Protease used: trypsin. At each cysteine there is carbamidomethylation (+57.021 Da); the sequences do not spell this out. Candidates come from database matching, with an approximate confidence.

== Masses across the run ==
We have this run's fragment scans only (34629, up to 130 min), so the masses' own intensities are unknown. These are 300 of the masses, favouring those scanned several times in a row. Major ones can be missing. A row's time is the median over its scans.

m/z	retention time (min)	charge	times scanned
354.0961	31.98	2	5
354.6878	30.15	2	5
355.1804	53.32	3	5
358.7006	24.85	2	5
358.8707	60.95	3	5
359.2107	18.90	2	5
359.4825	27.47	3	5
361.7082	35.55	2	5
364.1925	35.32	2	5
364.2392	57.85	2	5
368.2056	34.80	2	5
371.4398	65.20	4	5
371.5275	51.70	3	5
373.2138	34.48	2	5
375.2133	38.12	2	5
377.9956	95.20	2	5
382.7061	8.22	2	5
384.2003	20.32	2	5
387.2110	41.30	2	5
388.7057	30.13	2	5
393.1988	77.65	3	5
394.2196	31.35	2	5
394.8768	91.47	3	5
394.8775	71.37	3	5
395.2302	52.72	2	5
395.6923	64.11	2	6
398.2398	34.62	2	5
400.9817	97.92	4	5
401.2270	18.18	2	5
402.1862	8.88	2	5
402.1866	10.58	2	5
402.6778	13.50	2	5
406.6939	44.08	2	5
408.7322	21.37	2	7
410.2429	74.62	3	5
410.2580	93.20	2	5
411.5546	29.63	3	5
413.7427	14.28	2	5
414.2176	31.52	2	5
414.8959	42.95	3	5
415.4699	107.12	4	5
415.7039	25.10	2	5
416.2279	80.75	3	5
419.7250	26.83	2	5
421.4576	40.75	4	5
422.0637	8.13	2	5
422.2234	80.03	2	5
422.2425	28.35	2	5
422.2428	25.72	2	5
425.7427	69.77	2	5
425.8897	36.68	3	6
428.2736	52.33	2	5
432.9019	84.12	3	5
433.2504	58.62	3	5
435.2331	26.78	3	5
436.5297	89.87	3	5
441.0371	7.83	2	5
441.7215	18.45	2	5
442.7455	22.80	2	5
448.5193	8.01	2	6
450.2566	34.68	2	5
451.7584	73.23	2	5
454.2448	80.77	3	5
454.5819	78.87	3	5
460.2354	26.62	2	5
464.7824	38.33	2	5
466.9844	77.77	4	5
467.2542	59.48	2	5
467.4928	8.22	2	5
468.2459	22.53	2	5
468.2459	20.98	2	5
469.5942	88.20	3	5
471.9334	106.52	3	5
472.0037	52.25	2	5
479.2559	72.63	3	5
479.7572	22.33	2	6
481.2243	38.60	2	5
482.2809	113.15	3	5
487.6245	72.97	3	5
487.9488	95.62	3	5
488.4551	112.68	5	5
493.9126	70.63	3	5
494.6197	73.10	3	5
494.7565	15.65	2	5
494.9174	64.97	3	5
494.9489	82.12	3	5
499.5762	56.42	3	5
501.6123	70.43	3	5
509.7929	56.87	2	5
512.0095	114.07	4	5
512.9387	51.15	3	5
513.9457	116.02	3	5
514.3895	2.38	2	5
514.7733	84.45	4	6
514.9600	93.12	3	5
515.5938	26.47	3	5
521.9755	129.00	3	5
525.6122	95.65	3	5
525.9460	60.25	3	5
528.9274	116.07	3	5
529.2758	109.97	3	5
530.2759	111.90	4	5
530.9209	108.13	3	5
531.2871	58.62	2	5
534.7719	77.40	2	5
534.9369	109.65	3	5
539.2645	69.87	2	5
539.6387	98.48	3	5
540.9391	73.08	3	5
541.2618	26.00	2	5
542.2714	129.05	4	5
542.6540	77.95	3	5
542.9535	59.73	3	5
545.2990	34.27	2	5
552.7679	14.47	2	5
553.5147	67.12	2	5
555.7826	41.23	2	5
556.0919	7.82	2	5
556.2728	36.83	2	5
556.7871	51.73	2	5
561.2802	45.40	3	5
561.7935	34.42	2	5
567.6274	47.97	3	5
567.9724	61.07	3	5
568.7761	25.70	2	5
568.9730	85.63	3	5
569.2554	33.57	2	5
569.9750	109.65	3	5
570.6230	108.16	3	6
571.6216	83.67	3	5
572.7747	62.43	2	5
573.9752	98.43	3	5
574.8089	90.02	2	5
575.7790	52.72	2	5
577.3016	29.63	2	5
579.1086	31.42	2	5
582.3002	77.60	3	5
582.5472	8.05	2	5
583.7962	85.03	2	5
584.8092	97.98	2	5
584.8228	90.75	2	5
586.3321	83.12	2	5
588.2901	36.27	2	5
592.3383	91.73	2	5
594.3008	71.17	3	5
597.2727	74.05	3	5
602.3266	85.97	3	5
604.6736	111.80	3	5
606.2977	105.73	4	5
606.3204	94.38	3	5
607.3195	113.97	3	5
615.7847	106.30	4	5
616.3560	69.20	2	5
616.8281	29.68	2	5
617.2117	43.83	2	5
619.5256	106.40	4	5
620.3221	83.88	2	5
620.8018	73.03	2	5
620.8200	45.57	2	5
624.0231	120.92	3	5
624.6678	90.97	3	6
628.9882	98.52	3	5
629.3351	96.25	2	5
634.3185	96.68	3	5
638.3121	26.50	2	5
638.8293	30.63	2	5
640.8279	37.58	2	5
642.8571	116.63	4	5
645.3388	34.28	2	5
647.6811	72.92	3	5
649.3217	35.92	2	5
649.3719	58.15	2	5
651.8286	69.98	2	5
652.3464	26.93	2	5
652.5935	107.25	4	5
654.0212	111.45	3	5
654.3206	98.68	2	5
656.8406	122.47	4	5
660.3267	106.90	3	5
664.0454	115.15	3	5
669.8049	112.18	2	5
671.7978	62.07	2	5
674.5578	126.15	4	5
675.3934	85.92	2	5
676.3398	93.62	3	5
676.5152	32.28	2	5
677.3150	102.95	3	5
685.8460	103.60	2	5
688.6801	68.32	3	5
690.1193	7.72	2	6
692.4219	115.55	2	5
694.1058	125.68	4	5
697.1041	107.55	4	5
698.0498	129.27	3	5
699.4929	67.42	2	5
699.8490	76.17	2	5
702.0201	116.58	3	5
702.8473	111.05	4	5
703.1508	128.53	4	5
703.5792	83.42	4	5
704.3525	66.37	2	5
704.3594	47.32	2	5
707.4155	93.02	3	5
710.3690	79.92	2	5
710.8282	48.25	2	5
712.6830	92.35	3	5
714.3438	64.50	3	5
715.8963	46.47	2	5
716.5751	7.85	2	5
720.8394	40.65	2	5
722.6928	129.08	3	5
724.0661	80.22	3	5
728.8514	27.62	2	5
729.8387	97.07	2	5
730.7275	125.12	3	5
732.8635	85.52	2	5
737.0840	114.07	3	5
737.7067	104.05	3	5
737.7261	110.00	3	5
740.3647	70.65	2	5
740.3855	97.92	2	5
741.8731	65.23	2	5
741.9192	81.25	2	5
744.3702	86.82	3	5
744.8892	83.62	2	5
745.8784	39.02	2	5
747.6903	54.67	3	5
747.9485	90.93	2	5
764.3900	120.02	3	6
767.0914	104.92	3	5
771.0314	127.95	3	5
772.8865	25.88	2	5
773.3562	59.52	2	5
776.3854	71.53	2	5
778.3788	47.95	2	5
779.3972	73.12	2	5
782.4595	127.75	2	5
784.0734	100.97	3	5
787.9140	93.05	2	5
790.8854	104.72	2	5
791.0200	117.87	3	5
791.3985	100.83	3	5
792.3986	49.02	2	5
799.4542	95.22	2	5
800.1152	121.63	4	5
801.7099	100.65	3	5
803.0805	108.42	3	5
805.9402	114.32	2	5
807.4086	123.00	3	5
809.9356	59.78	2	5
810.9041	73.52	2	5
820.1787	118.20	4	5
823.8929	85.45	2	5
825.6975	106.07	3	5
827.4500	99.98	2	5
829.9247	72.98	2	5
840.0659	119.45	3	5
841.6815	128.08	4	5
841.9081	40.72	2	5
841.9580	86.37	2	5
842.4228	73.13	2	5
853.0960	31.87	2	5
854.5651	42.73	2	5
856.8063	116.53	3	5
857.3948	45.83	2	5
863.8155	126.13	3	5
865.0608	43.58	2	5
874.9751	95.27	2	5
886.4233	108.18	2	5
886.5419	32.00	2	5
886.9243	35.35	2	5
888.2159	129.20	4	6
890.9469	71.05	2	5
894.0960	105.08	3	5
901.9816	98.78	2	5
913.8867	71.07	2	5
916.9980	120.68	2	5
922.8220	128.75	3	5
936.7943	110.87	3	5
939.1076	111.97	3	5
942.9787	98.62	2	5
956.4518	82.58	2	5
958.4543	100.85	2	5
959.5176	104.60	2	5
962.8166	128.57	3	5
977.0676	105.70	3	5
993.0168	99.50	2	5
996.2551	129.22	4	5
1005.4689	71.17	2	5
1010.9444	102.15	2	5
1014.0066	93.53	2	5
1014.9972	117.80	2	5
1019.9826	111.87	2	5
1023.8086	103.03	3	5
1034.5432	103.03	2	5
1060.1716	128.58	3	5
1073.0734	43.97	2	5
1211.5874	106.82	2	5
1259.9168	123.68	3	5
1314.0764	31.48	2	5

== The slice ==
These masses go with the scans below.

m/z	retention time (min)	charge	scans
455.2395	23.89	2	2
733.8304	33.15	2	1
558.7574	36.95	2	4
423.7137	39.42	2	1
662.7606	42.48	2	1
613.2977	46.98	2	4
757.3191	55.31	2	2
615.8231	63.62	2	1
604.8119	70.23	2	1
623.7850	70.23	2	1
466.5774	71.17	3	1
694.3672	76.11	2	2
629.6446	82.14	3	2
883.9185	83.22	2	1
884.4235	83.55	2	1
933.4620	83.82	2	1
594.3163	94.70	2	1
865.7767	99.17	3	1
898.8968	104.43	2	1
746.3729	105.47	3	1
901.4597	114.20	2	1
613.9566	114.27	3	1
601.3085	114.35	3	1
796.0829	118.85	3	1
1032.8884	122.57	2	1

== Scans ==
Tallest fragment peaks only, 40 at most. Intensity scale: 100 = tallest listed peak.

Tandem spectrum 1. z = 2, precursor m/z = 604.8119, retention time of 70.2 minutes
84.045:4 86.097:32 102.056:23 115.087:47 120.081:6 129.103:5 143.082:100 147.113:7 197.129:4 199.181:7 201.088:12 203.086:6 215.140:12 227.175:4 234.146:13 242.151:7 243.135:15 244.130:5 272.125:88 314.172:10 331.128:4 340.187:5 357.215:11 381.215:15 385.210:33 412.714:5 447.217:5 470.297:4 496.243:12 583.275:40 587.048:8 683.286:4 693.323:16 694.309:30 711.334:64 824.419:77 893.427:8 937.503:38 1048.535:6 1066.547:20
Best match: AAELIQSDFSK
How sure: near certain
Alternative assignments: -
Peak assignments: E-18 immonium at 84.045, L/I immonium at 86.097, E immonium at 102.056, a2 at 115.087, F immonium at 120.081, y1-18 at 129.103, b2 at 143.082, y1 at 147.113, LI-28 internal at 199.181, AE internal at 201.088, EL-28 internal at 215.140, LI internal at 227.175, y2 at 234.146, IQ internal at 242.151, EL internal at 243.135, a3 at 244.130, b3 at 272.125, AEL internal at 314.172, QSD internal at 331.128, a4 at 357.215, y3 at 381.215, b4 at 385.210, y7(2+) at 412.714, y4 at 496.243, y5 at 583.275, y6-18 at 693.323, y6-17 at 694.309, y6 at 711.334, y7 at 824.419, y8 at 937.503, y9-18 at 1048.535, y9 at 1066.547

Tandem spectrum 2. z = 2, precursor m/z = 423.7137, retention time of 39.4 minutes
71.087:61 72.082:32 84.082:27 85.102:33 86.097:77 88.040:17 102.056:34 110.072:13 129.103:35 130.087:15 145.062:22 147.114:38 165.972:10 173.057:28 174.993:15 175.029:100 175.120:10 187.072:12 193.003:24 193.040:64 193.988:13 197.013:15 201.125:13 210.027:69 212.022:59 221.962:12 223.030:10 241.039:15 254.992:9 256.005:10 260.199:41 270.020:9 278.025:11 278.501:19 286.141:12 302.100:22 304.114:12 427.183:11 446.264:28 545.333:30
Best match: DGEVADIK
How sure: near certain
Alternative assignments: -
Peak assignments: V immonium at 72.082, K-17 immonium at 84.082, L/I immonium at 86.097, a1 at 88.040, E immonium at 102.056, y1-18 at 129.103, y1-17 at 130.087, a2 at 145.062, y1 at 147.114, b2 at 173.057, y2 at 260.199, GEV internal at 286.141, b3 at 302.100, y4 at 446.264, y5 at 545.333

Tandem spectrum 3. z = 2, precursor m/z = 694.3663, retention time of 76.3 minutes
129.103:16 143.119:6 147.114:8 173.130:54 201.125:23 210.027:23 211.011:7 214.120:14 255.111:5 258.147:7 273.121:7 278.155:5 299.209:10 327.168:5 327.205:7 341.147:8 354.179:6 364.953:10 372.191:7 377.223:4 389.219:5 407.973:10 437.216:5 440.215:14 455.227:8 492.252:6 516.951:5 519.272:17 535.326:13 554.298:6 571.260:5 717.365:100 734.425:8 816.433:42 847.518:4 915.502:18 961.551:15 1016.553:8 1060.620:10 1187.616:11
Best match: SLGNTVVPQDVMK
How sure: near certain
Alternative assignments: -
Peak assignments: y1-18 at 129.103, y1 at 147.114, a2 at 173.130, b2 at 201.125, GNT-18 internal at 255.111, b3 at 258.147, GNT internal at 273.121, y2 at 278.155, PQD internal at 341.147, b4-18 at 354.179, b4 at 372.191, y3 at 377.223, VPQD internal at 440.215, b5-18 at 455.227, y4 at 492.252, b6-18 at 554.298, PQDVM internal at 571.260, y6 at 717.365, y7 at 816.433, y8 at 915.502, y9 at 1016.553, y11 at 1187.616
Another precursor seems to contribute: GVGLVNIAQPYKK, charge 2, m/z 693.91; its peaks: b3 at 214.120, b4 at 327.205, y4 at 535.326, y6 at 734.425, y8 at 961.551, y9 at 1060.620

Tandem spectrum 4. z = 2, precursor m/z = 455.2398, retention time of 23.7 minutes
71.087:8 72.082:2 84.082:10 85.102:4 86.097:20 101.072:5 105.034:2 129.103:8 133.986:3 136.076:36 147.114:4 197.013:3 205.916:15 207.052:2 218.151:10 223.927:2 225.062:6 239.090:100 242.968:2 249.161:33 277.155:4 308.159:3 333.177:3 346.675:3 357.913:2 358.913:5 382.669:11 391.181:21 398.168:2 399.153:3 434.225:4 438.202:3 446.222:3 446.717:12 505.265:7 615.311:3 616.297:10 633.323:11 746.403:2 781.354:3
Best match: YIQATDAK
How sure: near certain
Alternative assignments: -
Peak assignments: K-17 immonium at 84.082, L/I immonium at 86.097, Q immonium at 101.072, y1-18 at 129.103, Y immonium at 136.076, y1 at 147.114, y2 at 218.151, a2 at 249.161, b2 at 277.155, y6-18(2+) at 308.159, y3 at 333.177, y4 at 434.225, y5 at 505.265, y6-18 at 615.311, y6-17 at 616.297, y6 at 633.323, y7 at 746.403

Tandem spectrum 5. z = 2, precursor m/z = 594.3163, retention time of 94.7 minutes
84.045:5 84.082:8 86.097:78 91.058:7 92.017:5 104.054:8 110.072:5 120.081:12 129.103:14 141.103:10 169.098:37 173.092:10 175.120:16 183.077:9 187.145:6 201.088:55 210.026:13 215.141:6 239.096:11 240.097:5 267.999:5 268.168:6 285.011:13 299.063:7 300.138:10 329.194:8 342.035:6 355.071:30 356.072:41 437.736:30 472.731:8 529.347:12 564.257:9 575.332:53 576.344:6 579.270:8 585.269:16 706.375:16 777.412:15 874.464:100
Best match: EAIPAMPGVFR
How sure: near certain
Alternative assignments: -
Peak assignments: E-18 immonium at 84.045, L/I immonium at 86.097, M immonium at 104.054, F immonium at 120.081, PA-28 internal at 141.103, PA internal at 169.098, a2 at 173.092, y1 at 175.120, b2-18 at 183.077, b2 at 201.088, PAM internal at 300.138, y8(2+) at 437.736, y5 at 575.332, y6 at 706.375, y7 at 777.412, y8 at 874.464

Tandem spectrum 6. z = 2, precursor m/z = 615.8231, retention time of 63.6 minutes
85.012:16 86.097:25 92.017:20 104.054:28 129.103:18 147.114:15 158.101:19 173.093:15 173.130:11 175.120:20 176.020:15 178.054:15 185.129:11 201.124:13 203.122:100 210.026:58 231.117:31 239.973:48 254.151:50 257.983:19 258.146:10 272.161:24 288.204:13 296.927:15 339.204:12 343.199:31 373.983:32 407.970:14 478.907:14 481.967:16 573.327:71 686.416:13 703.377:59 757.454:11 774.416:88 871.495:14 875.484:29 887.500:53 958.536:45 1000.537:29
Best match: MVENALPTVEK
How sure: near certain
Alternative assignments: -
Peak assignments: L/I immonium at 86.097, M immonium at 104.054, y1-18 at 129.103, y1 at 147.114, a2 at 203.122, b2 at 231.117, y2-18 at 258.146, y5 at 573.327, y6 at 686.416, y7 at 757.454, y8 at 871.495, y9 at 1000.537
Another precursor seems to contribute: ATVALASAQELR, charge 2, m/z 615.35; its peaks: b2 at 173.093, y1 at 175.120, b3 at 272.161, y2 at 288.204, b4 at 343.199, y6 at 703.377, y7 at 774.416, y8 at 887.500, y9 at 958.536

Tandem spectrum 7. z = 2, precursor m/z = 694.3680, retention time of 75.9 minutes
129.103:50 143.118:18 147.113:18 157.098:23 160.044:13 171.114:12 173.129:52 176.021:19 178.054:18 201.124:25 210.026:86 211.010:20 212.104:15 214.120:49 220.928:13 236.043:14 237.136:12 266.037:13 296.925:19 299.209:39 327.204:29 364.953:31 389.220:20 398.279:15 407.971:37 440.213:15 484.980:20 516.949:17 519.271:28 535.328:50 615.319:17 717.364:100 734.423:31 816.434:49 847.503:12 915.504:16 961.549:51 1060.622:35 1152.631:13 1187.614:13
The same precursor as scan 3 and at about the same time. Recurring here: scan 3's b2, y1, y6, y7, y8 and y11.
Best match: SLGNTVVPQDVMK
How sure: very likely
Alternative assignments: -
Peak assignments: y1-18 at 129.103, y1 at 147.113, a2 at 173.129, b2 at 201.124, VPQD internal at 440.213, y6 at 717.364, y7 at 816.434, y8 at 915.504, y11 at 1187.614
Another precursor seems to contribute: GVGLVNIAQPYKK, charge 2, m/z 693.91; its peaks: b2 at 157.098, b3 at 214.120, b4 at 327.204, y4 at 535.328, y6 at 734.423, y7 at 847.503, y8 at 961.549, y9 at 1060.622

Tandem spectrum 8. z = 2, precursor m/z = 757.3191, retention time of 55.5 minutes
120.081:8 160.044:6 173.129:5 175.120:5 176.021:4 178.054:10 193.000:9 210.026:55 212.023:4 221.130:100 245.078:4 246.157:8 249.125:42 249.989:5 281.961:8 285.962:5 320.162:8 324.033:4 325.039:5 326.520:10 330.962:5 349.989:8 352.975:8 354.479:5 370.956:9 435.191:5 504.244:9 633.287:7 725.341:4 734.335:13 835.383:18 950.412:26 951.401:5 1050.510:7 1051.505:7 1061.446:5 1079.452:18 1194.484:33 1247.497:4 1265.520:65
Best match: TFADEDTTEEEAR
How sure: near certain
Alternative assignments: -
Peak assignments: F immonium at 120.081, y1 at 175.120, a2 at 221.130, DE internal at 245.078, y2 at 246.157, b2 at 249.125, b3 at 320.162, b4 at 435.191, y4 at 504.244, y5 at 633.287, y6 at 734.335, y7 at 835.383, y8 at 950.412, y9-18 at 1061.446, y9 at 1079.452, y10 at 1194.484, y11 at 1265.520

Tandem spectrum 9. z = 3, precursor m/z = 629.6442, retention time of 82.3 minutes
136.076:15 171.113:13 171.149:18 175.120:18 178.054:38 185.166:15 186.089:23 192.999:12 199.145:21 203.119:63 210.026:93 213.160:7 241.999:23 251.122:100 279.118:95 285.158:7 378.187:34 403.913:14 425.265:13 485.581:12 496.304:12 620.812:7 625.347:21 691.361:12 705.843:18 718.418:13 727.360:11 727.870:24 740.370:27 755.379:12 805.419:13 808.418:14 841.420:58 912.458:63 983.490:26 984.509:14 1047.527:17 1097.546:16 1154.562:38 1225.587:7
Best match: FMVVANAGNAATDEAHLR
How sure: near certain
Alternative assignments: -
Peak assignments: VA internal at 171.113, VV-28 internal at 171.149, y1 at 175.120, AN internal at 186.089, VV internal at 199.145, a2 at 251.122, b2 at 279.118, VAN internal at 285.158, b3 at 378.187, y3 at 425.265, y4 at 496.304, y5 at 625.347, y14(2+) at 705.843, y6 at 740.370, y15(2+) at 755.379, y7 at 841.420, y8 at 912.458, y9 at 983.490, y10 at 1097.546, y11 at 1154.562, y12 at 1225.587

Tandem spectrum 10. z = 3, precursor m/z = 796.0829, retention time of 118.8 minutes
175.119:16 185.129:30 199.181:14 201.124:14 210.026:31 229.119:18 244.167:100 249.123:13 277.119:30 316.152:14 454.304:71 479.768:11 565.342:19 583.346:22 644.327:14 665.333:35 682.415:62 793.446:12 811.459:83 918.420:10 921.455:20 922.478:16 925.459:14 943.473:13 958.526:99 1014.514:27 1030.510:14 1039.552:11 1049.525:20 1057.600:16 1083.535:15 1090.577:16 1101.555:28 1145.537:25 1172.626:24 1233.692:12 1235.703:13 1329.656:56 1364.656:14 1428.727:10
Best match: ALDDGTLKEASLDVFEVEPLPK
How sure: near certain
Alternative assignments: -
Peak assignments: b2 at 185.129, SL internal at 201.124, LD internal at 229.119, y2 at 244.167, FE-28 internal at 249.123, FE internal at 277.119, SLD internal at 316.152, y4 at 454.304, y8(2+) at 479.768, y5-18 at 565.342, y5 at 583.346, b13(2+) at 665.333, y6 at 682.415, y7-18 at 793.446, y7 at 811.459, b9-18 at 925.459, b9 at 943.473, y8 at 958.526, b10 at 1014.514, y9 at 1057.600, b11-18 at 1083.535, b11 at 1101.555, y10 at 1172.626, b13 at 1329.656, b14 at 1428.727

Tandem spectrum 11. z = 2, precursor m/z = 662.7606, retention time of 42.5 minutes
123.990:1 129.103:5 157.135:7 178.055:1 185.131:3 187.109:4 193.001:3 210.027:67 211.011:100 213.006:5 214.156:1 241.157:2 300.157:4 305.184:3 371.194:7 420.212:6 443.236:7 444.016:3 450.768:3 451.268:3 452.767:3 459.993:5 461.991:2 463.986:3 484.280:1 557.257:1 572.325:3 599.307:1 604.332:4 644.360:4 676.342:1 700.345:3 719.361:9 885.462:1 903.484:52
Best match: no confident match

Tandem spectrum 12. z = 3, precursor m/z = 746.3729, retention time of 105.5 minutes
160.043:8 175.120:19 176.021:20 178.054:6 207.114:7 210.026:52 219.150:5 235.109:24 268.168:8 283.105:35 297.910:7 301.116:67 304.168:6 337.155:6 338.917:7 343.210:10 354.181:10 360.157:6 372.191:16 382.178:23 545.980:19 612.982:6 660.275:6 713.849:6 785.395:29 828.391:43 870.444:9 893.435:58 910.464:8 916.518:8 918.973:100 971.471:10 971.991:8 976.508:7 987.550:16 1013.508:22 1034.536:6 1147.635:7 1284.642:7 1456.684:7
Best match: EGNVPGILGDCHASGIEIIER selected as M+1
How sure: very likely
Alternative assignments: -
Peak assignments: y1 at 175.120, PGI internal at 268.168, b3-18 at 283.105, b3 at 301.116, b4-18 at 382.178, y14(2+) at 785.395, y16(2+) at 870.444, y17-17(2+) at 910.464, y8 at 916.518, y17(2+) at 918.973, y9 at 987.550, y11 at 1284.642, y13 at 1456.684

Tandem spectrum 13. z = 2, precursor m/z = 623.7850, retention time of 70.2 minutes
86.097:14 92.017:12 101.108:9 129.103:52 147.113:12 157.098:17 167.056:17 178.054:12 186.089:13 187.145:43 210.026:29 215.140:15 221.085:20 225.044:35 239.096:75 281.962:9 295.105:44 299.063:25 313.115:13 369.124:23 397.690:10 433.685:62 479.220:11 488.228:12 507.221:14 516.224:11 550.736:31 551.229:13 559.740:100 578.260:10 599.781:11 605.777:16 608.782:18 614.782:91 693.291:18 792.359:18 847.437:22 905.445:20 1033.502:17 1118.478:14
Best match: AAELIQSDFSK with a calcium ion in place of two protons (+37.947 Da) (unlocalised)
How sure: long shot
Alternative assignments: PEDRYMHGGGK, long shot
More than one sequence is compatible with the scan.
Peak assignments, assuming the first: L/I immonium at 86.097, K immonium at 101.108, y1-18 at 129.103, y1 at 147.113, y8-18(2+) at 479.220, y8(2+) at 488.228, precursor-18(2+) at 614.782

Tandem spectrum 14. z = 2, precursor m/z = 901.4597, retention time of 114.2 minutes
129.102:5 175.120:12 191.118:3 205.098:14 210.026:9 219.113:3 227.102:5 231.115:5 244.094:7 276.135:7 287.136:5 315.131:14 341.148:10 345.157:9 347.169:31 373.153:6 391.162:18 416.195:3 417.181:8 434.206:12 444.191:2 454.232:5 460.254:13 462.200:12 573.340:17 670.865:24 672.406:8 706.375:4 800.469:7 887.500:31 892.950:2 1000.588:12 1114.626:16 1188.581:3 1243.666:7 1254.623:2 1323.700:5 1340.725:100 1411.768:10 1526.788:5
Best match: FGADAPENLSQVLIGDR
How sure: near certain
Alternative assignments: -
Peak assignments: y1 at 175.120, b2 at 205.098, PE internal at 227.102, EN internal at 244.094, b3 at 276.135, GADA internal at 315.131, PEN internal at 341.148, y3 at 347.169, b4-18 at 373.153, b4 at 391.162, a5 at 434.206, b5-18 at 444.191, PENL internal at 454.232, y4 at 460.254, b5 at 462.200, y5 at 573.340, y12(2+) at 670.865, y6 at 672.406, y7 at 800.469, y8 at 887.500, precursor-17(2+) at 892.950, y9 at 1000.588, y10 at 1114.626, y11 at 1243.666, y12-17 at 1323.700, y12 at 1340.725, y13 at 1411.768, y14 at 1526.788

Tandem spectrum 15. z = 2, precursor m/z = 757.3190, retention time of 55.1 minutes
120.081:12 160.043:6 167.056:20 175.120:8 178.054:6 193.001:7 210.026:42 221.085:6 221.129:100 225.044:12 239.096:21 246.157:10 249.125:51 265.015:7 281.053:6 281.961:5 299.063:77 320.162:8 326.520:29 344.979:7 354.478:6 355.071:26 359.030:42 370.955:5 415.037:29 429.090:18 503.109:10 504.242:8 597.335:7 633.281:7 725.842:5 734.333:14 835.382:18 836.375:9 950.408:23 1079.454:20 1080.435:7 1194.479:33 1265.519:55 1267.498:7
Same precursor as scan 8 and at about the same time. The peaks in common include scan 8's y4, y5, y6, y7, y8, y9, y10 and y11.
Best match: TFADEDTTEEEAR
How sure: near certain
Alternative assignments: -
Peak assignments: F immonium at 120.081, y1 at 175.120, a2 at 221.129, y2 at 246.157, b2 at 249.125, b3 at 320.162, y4 at 504.242, y5 at 633.281, y6 at 734.333, y7 at 835.382, y8 at 950.408, y9 at 1079.454, y10 at 1194.479, y11 at 1265.519

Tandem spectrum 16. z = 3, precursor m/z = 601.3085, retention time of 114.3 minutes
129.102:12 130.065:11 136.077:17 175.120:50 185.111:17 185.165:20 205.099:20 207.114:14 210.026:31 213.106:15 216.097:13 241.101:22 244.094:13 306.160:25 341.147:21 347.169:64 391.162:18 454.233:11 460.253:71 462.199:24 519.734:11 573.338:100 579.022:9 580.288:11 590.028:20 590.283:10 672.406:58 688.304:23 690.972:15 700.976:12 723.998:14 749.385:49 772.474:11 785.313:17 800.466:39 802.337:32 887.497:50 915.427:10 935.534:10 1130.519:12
The same neutral mass as scan 14, at another charge and at about the same time. The peaks in common include scan 14's b5, y1, y3, y4, y5, y6, y7 and y8.
Best match: FGADAPENLSQVLIGDR
How sure: near certain
Alternative assignments: -
Peak assignments: y1 at 175.120, b2 at 205.099, SQ internal at 216.097, EN internal at 244.094, PEN internal at 341.147, y3 at 347.169, b4 at 391.162, PENL internal at 454.233, y4 at 460.253, b5 at 462.199, y5 at 573.338, y6 at 672.406, b7 at 688.304, b8-17 at 785.313, y7 at 800.466, b8 at 802.337, y8 at 887.497, b9 at 915.427, b11 at 1130.519

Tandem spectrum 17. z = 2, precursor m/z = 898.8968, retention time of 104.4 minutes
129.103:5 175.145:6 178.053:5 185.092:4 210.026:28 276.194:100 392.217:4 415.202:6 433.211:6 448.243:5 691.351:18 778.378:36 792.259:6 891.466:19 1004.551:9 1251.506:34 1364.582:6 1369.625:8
Best match: SPFTLGCAGDWTEEAR
How sure: toss-up
Alternative assignments: -
Peak assignments: b2 at 185.092, b4-18 at 415.202, b4 at 433.211, y11 at 1251.506, y12 at 1364.582

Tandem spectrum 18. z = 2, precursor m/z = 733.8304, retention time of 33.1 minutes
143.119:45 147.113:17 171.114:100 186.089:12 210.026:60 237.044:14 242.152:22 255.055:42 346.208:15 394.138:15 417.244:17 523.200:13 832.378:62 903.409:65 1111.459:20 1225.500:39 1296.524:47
Best match: unknown

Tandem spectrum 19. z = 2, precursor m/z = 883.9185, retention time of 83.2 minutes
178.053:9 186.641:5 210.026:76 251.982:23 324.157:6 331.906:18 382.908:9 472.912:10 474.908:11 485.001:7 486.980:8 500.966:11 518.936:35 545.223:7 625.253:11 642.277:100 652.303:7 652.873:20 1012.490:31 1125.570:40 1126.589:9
Best match: VSAQHEVNFLPPEAND
How sure: very likely
Alternative assignments: -
Peak assignments: PPE internal at 324.157, y5 at 545.223, y6-17 at 625.253, y6 at 642.277, b6 at 652.303, b9 at 1012.490, b10 at 1125.570

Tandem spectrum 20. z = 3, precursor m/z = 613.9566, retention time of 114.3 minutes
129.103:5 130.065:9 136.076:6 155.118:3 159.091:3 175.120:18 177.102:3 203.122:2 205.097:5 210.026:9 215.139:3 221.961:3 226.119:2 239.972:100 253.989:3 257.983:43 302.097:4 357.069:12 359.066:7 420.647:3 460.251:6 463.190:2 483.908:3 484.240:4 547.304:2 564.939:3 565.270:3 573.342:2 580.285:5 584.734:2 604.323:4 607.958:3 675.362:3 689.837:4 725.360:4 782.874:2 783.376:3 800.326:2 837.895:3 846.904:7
Compared with scan 14, this peptide measures about 37.94 Da heavier. The peaks in common include scan 14's b2, y1, y4 and y5. Shifted by that mass, divided by the ion's charge: that scan's y12(2+) to 689.837.
Best match: FGADAPENLSQVLIGDR with a calcium ion in place of two protons (+37.947 Da); the site is not settled
How sure: very likely
Alternative assignments: -
Peak assignments: y1 at 175.120, a2 at 177.102, b2 at 205.097, y4 at 460.251, y16(3+) at 564.939, y16(3+) isotope at 565.270, y5 at 573.342, precursor-18(3+) at 607.958, y12(2+) at 689.837, y13(2+) at 725.360, y14(2+) at 782.874, y16-18(2+) at 837.895, y16(2+) at 846.904

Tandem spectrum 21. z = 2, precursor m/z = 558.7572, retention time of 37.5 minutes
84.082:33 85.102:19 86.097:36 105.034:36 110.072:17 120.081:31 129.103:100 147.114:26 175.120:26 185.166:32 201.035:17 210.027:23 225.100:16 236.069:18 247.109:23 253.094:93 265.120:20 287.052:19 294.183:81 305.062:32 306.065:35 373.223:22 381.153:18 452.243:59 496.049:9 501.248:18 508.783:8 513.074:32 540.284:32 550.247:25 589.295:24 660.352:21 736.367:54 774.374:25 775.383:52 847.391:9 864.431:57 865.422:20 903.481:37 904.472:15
Best match: DHQFSEPTR
How sure: near certain
Alternative assignments: -
Peak assignments: H immonium at 110.072, F immonium at 120.081, y1 at 175.120, a2 at 225.100, b2 at 253.094, y3 at 373.223, b3 at 381.153, y8(2+) at 501.248, precursor-17(2+) at 550.247, y5 at 589.295, y6 at 736.367, y7-17 at 847.391, y7 at 864.431

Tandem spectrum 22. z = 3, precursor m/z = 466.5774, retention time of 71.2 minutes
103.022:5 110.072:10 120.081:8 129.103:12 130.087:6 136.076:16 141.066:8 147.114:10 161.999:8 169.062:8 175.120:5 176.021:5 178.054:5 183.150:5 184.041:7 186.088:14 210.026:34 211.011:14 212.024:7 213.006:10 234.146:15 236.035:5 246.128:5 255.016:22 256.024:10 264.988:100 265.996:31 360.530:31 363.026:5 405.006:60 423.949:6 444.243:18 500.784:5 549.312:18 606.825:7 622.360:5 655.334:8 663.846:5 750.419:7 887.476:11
Best match: ANDPIHQFQISK
How sure: near certain
Alternative assignments: -
Peak assignments: H immonium at 110.072, F immonium at 120.081, y1-18 at 129.103, y1-17 at 130.087, y1 at 147.114, b2-17 at 169.062, b2 at 186.088, y2 at 234.146, y7(2+) at 444.243, y8(2+) at 500.784, y9(2+) at 549.312, y10(2+) at 606.825, y5 at 622.360, y11-17(2+) at 655.334, y11(2+) at 663.846, y6 at 750.419, y7 at 887.476

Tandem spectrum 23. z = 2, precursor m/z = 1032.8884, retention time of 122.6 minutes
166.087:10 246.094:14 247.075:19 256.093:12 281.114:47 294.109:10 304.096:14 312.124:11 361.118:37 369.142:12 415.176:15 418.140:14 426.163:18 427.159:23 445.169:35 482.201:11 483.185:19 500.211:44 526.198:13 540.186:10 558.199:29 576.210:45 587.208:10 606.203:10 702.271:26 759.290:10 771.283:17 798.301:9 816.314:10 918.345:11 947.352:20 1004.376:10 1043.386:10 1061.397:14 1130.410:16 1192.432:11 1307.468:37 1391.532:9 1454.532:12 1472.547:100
Best match: ESAGGGMPGGMGGGGMGGMGGMDF selected as M+3
How sure: very likely
Alternative assignments: -
Peak assignments: y1 at 166.087, GGM internal at 246.094, y2 at 281.114, GMD internal at 304.096, GGMD internal at 361.118, y5 at 526.198, y8 at 771.283, y13 at 1130.410, y17-18 at 1454.532, y17 at 1472.547

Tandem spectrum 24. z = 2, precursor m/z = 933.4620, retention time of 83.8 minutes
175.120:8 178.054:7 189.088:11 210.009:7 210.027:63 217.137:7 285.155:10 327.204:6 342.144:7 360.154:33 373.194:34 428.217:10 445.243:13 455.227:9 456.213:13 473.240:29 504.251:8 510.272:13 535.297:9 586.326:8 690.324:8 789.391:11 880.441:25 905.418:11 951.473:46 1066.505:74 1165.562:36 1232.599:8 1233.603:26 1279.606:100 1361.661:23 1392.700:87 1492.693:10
Best match: STGNIINVDAGNAQSFTR selected as M+1
How sure: near certain
Alternative assignments: -
Peak assignments: y1 at 175.120, b2 at 189.088, INV internal at 327.204, b4-18 at 342.144, b4 at 360.154, a5 at 445.243, b5-18 at 455.227, b5-17 at 456.213, b5 at 473.240, y4 at 510.272, b6 at 586.326, y8 at 880.441, y9 at 951.473, y10 at 1066.505, y11 at 1165.562, y12 at 1279.606, y13 at 1392.700

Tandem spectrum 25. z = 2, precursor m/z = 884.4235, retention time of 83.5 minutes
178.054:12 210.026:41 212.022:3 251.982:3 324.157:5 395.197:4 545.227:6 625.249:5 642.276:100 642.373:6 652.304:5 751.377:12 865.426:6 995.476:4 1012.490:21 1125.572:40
Best match: VSAQHEVNFLPPEAND selected as M+1
How sure: very likely
Alternative assignments: -
Peak assignments: PPE internal at 324.157, PPEA internal at 395.197, y5 at 545.227, y6-17 at 625.249, y6 at 642.276, b6 at 652.304, b7 at 751.377, b8 at 865.426, b9-17 at 995.476, b9 at 1012.490, b10 at 1125.572

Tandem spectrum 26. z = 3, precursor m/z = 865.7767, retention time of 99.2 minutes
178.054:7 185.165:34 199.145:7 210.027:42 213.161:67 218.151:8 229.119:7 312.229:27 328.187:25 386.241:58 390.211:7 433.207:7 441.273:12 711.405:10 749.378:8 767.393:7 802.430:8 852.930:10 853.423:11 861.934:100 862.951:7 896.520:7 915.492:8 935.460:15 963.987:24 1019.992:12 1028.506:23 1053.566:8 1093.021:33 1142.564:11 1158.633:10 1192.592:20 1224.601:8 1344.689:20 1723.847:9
Best match: LVVVEEGFPQSSVGDHIANQVSQR
How sure: near certain
Alternative assignments: -
Peak assignments: a2 at 185.165, VV internal at 199.145, b2 at 213.161, VE internal at 229.119, b3 at 312.229, VVE internal at 328.187, y3 at 390.211, y14(2+) at 749.378, y7 at 802.430, y16-18(2+) at 852.930, y16-17(2+) at 853.423, y16(2+) at 861.934, y8 at 915.492, y17(2+) at 935.460, y18(2+) at 963.987, y19-17(2+) at 1019.992, y19(2+) at 1028.506, y20(2+) at 1093.021, y21(2+) at 1142.564, y11 at 1224.601

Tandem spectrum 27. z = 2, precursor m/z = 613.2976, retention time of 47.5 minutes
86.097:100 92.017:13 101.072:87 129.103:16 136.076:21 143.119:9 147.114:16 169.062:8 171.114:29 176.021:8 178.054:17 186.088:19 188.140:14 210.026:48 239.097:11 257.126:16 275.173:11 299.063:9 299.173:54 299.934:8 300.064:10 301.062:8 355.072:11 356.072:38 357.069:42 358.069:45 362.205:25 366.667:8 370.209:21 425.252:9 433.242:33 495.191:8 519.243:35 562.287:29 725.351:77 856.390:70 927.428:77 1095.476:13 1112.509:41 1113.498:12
Best match: LGQAMYEASQK
How sure: near certain
Alternative assignments: -
Peak assignments: L/I immonium at 86.097, Q immonium at 101.072, y1-18 at 129.103, Y immonium at 136.076, a2 at 143.119, y1 at 147.114, b2 at 171.114, GQ internal at 186.088, GQA internal at 257.126, y2 at 275.173, b3 at 299.173, y3 at 362.205, b4 at 370.209, y4 at 433.242, AMYE internal at 495.191, y9-18(2+) at 519.243, y5 at 562.287, y6 at 725.351, y7 at 856.390, y8 at 927.428, y10-17 at 1095.476, y10 at 1112.509

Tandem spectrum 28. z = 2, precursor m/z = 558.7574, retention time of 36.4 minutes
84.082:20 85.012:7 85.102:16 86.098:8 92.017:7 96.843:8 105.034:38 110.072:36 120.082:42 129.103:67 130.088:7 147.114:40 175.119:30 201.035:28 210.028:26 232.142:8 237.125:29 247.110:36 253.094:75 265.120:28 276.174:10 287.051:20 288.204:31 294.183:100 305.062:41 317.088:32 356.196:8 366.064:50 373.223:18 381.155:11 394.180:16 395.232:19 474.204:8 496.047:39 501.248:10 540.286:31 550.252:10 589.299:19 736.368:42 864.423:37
The same precursor as scan 21. Shared peaks include that scan's b2, b3, y1, y3, y5, y6, y7 and y8(2+).
Best match: DHQFSEPTR
How sure: near certain
Alternative assignments: -
Peak assignments: H immonium at 110.072, F immonium at 120.082, y1 at 175.119, b2 at 253.094, y2 at 276.174, y3-17 at 356.196, y3 at 373.223, b3 at 381.155, y8(2+) at 501.248, precursor-17(2+) at 550.252, y5 at 589.299, y6 at 736.368, y7 at 864.423

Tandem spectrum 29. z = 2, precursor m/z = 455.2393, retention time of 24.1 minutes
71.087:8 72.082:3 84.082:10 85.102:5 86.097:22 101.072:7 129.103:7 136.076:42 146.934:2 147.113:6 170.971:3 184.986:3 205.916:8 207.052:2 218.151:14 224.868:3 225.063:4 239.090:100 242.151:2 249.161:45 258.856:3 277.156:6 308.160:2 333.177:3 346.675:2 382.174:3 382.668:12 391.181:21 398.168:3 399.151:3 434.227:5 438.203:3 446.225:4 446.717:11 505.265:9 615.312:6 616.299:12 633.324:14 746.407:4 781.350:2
The same precursor as scan 4 and at about the same time. Shared peaks include scan 4's b2, y1, y2, y3, y4, y5, y6 and y7.
Best match: YIQATDAK
How sure: near certain
Alternative assignments: -
Peak assignments: K-17 immonium at 84.082, L/I immonium at 86.097, Q immonium at 101.072, y1-18 at 129.103, Y immonium at 136.076, y1 at 147.113, y2 at 218.151, IQ internal at 242.151, a2 at 249.161, b2 at 277.156, y6-18(2+) at 308.160, y3 at 333.177, y4 at 434.227, y5 at 505.265, y6-18 at 615.312, y6-17 at 616.299, y6 at 633.324, y7 at 746.407

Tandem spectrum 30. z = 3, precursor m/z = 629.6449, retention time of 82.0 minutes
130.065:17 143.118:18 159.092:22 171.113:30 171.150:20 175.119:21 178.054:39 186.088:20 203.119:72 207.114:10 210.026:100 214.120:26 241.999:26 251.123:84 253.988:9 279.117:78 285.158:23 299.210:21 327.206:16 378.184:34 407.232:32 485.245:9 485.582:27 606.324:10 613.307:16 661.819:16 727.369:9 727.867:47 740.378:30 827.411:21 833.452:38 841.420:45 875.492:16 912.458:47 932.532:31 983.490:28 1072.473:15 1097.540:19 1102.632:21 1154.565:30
The same precursor as scan 9 and at about the same time. Shared peaks include that scan's b3, y1, y6, y7, y8, y9, y10 and y11.
Best match: FMVVANAGNAATDEAHLR
How sure: near certain
Alternative assignments: -
Peak assignments: y1 at 175.119, a2 at 251.123, b2 at 279.117, VAN internal at 285.158, b3 at 378.184, y12(2+) at 613.307, y13-17(2+) at 661.819, y6 at 740.378, y7 at 841.420, y8 at 912.458, y9 at 983.490, y10 at 1097.540, y11 at 1154.565
Another precursor seems to contribute: GVGLVNIAQPYK, charge 2, m/z 629.86; its peaks: b3 at 214.120, b4 at 327.206, y3 at 407.232, y5 at 606.324, y7 at 833.452, y10 at 1102.632

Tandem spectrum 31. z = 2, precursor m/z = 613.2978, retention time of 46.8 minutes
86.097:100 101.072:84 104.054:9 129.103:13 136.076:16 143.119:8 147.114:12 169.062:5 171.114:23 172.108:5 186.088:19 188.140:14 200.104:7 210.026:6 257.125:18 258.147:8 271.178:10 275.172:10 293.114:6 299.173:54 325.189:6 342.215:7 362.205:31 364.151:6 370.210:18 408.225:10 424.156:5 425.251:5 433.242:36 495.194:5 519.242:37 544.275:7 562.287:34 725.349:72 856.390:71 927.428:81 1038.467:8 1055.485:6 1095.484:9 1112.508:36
The same precursor as scan 27. The peaks in common include scan 27's y2, y3, y4, y5, y6, y7, y8 and y10.
Best match: LGQAMYEASQK
How sure: near certain
Alternative assignments: -
Peak assignments: L/I immonium at 86.097, Q immonium at 101.072, M immonium at 104.054, y1-18 at 129.103, Y immonium at 136.076, a2 at 143.119, y1 at 147.114, b2 at 171.114, QA-28 internal at 172.108, GQ internal at 186.088, QA internal at 200.104, GQA internal at 257.125, y2-17 at 258.147, a3 at 271.178, y2 at 275.172, YE internal at 293.114, b3 at 299.173, a4 at 342.215, y3 at 362.205, YEA internal at 364.151, b4 at 370.210, MYE internal at 424.156, y4 at 433.242, AMYE internal at 495.194, y9-18(2+) at 519.242, y5-18 at 544.275, y5 at 562.287, y6 at 725.349, y7 at 856.390, y8 at 927.428, y9-17 at 1038.467, y9 at 1055.485, y10-17 at 1095.484, y10 at 1112.508

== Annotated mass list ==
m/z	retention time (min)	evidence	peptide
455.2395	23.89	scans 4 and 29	YIQATDAK
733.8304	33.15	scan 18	no label
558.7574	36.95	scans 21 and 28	DHQFSEPTR
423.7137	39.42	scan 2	DGEVADIK
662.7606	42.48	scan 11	no label
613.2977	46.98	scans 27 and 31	LGQAMYEASQK
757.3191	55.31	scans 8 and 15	TFADEDTTEEEAR
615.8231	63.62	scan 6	MVENALPTVEK
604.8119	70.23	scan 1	AAELIQSDFSK
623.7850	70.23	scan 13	AAELIQSDFSK and a calcium ion in place of two protons (+37.947 Da), position not fixed by the fragments (only a guess)
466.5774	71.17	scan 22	ANDPIHQFQISK
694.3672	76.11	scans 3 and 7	SLGNTVVPQDVMK
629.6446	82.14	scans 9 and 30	FMVVANAGNAATDEAHLR
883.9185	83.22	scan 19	VSAQHEVNFLPPEAND
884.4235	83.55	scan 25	VSAQHEVNFLPPEAND selected as M+1
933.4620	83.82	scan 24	STGNIINVDAGNAQSFTR selected as M+1
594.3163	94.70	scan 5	EAIPAMPGVFR
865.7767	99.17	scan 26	LVVVEEGFPQSSVGDHIANQVSQR
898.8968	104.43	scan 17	SPFTLGCAGDWTEEAR (uncertain)
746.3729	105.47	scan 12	EGNVPGILGDCHASGIEIIER selected as M+1
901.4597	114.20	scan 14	FGADAPENLSQVLIGDR
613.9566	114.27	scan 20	FGADAPENLSQVLIGDR + a calcium ion in place of two protons (+37.947 Da) (site open)
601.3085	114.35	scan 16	FGADAPENLSQVLIGDR
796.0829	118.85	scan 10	ALDDGTLKEASLDVFEVEPLPK
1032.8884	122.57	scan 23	ESAGGGMPGGMGGGGMGGMGGMDF selected as M+3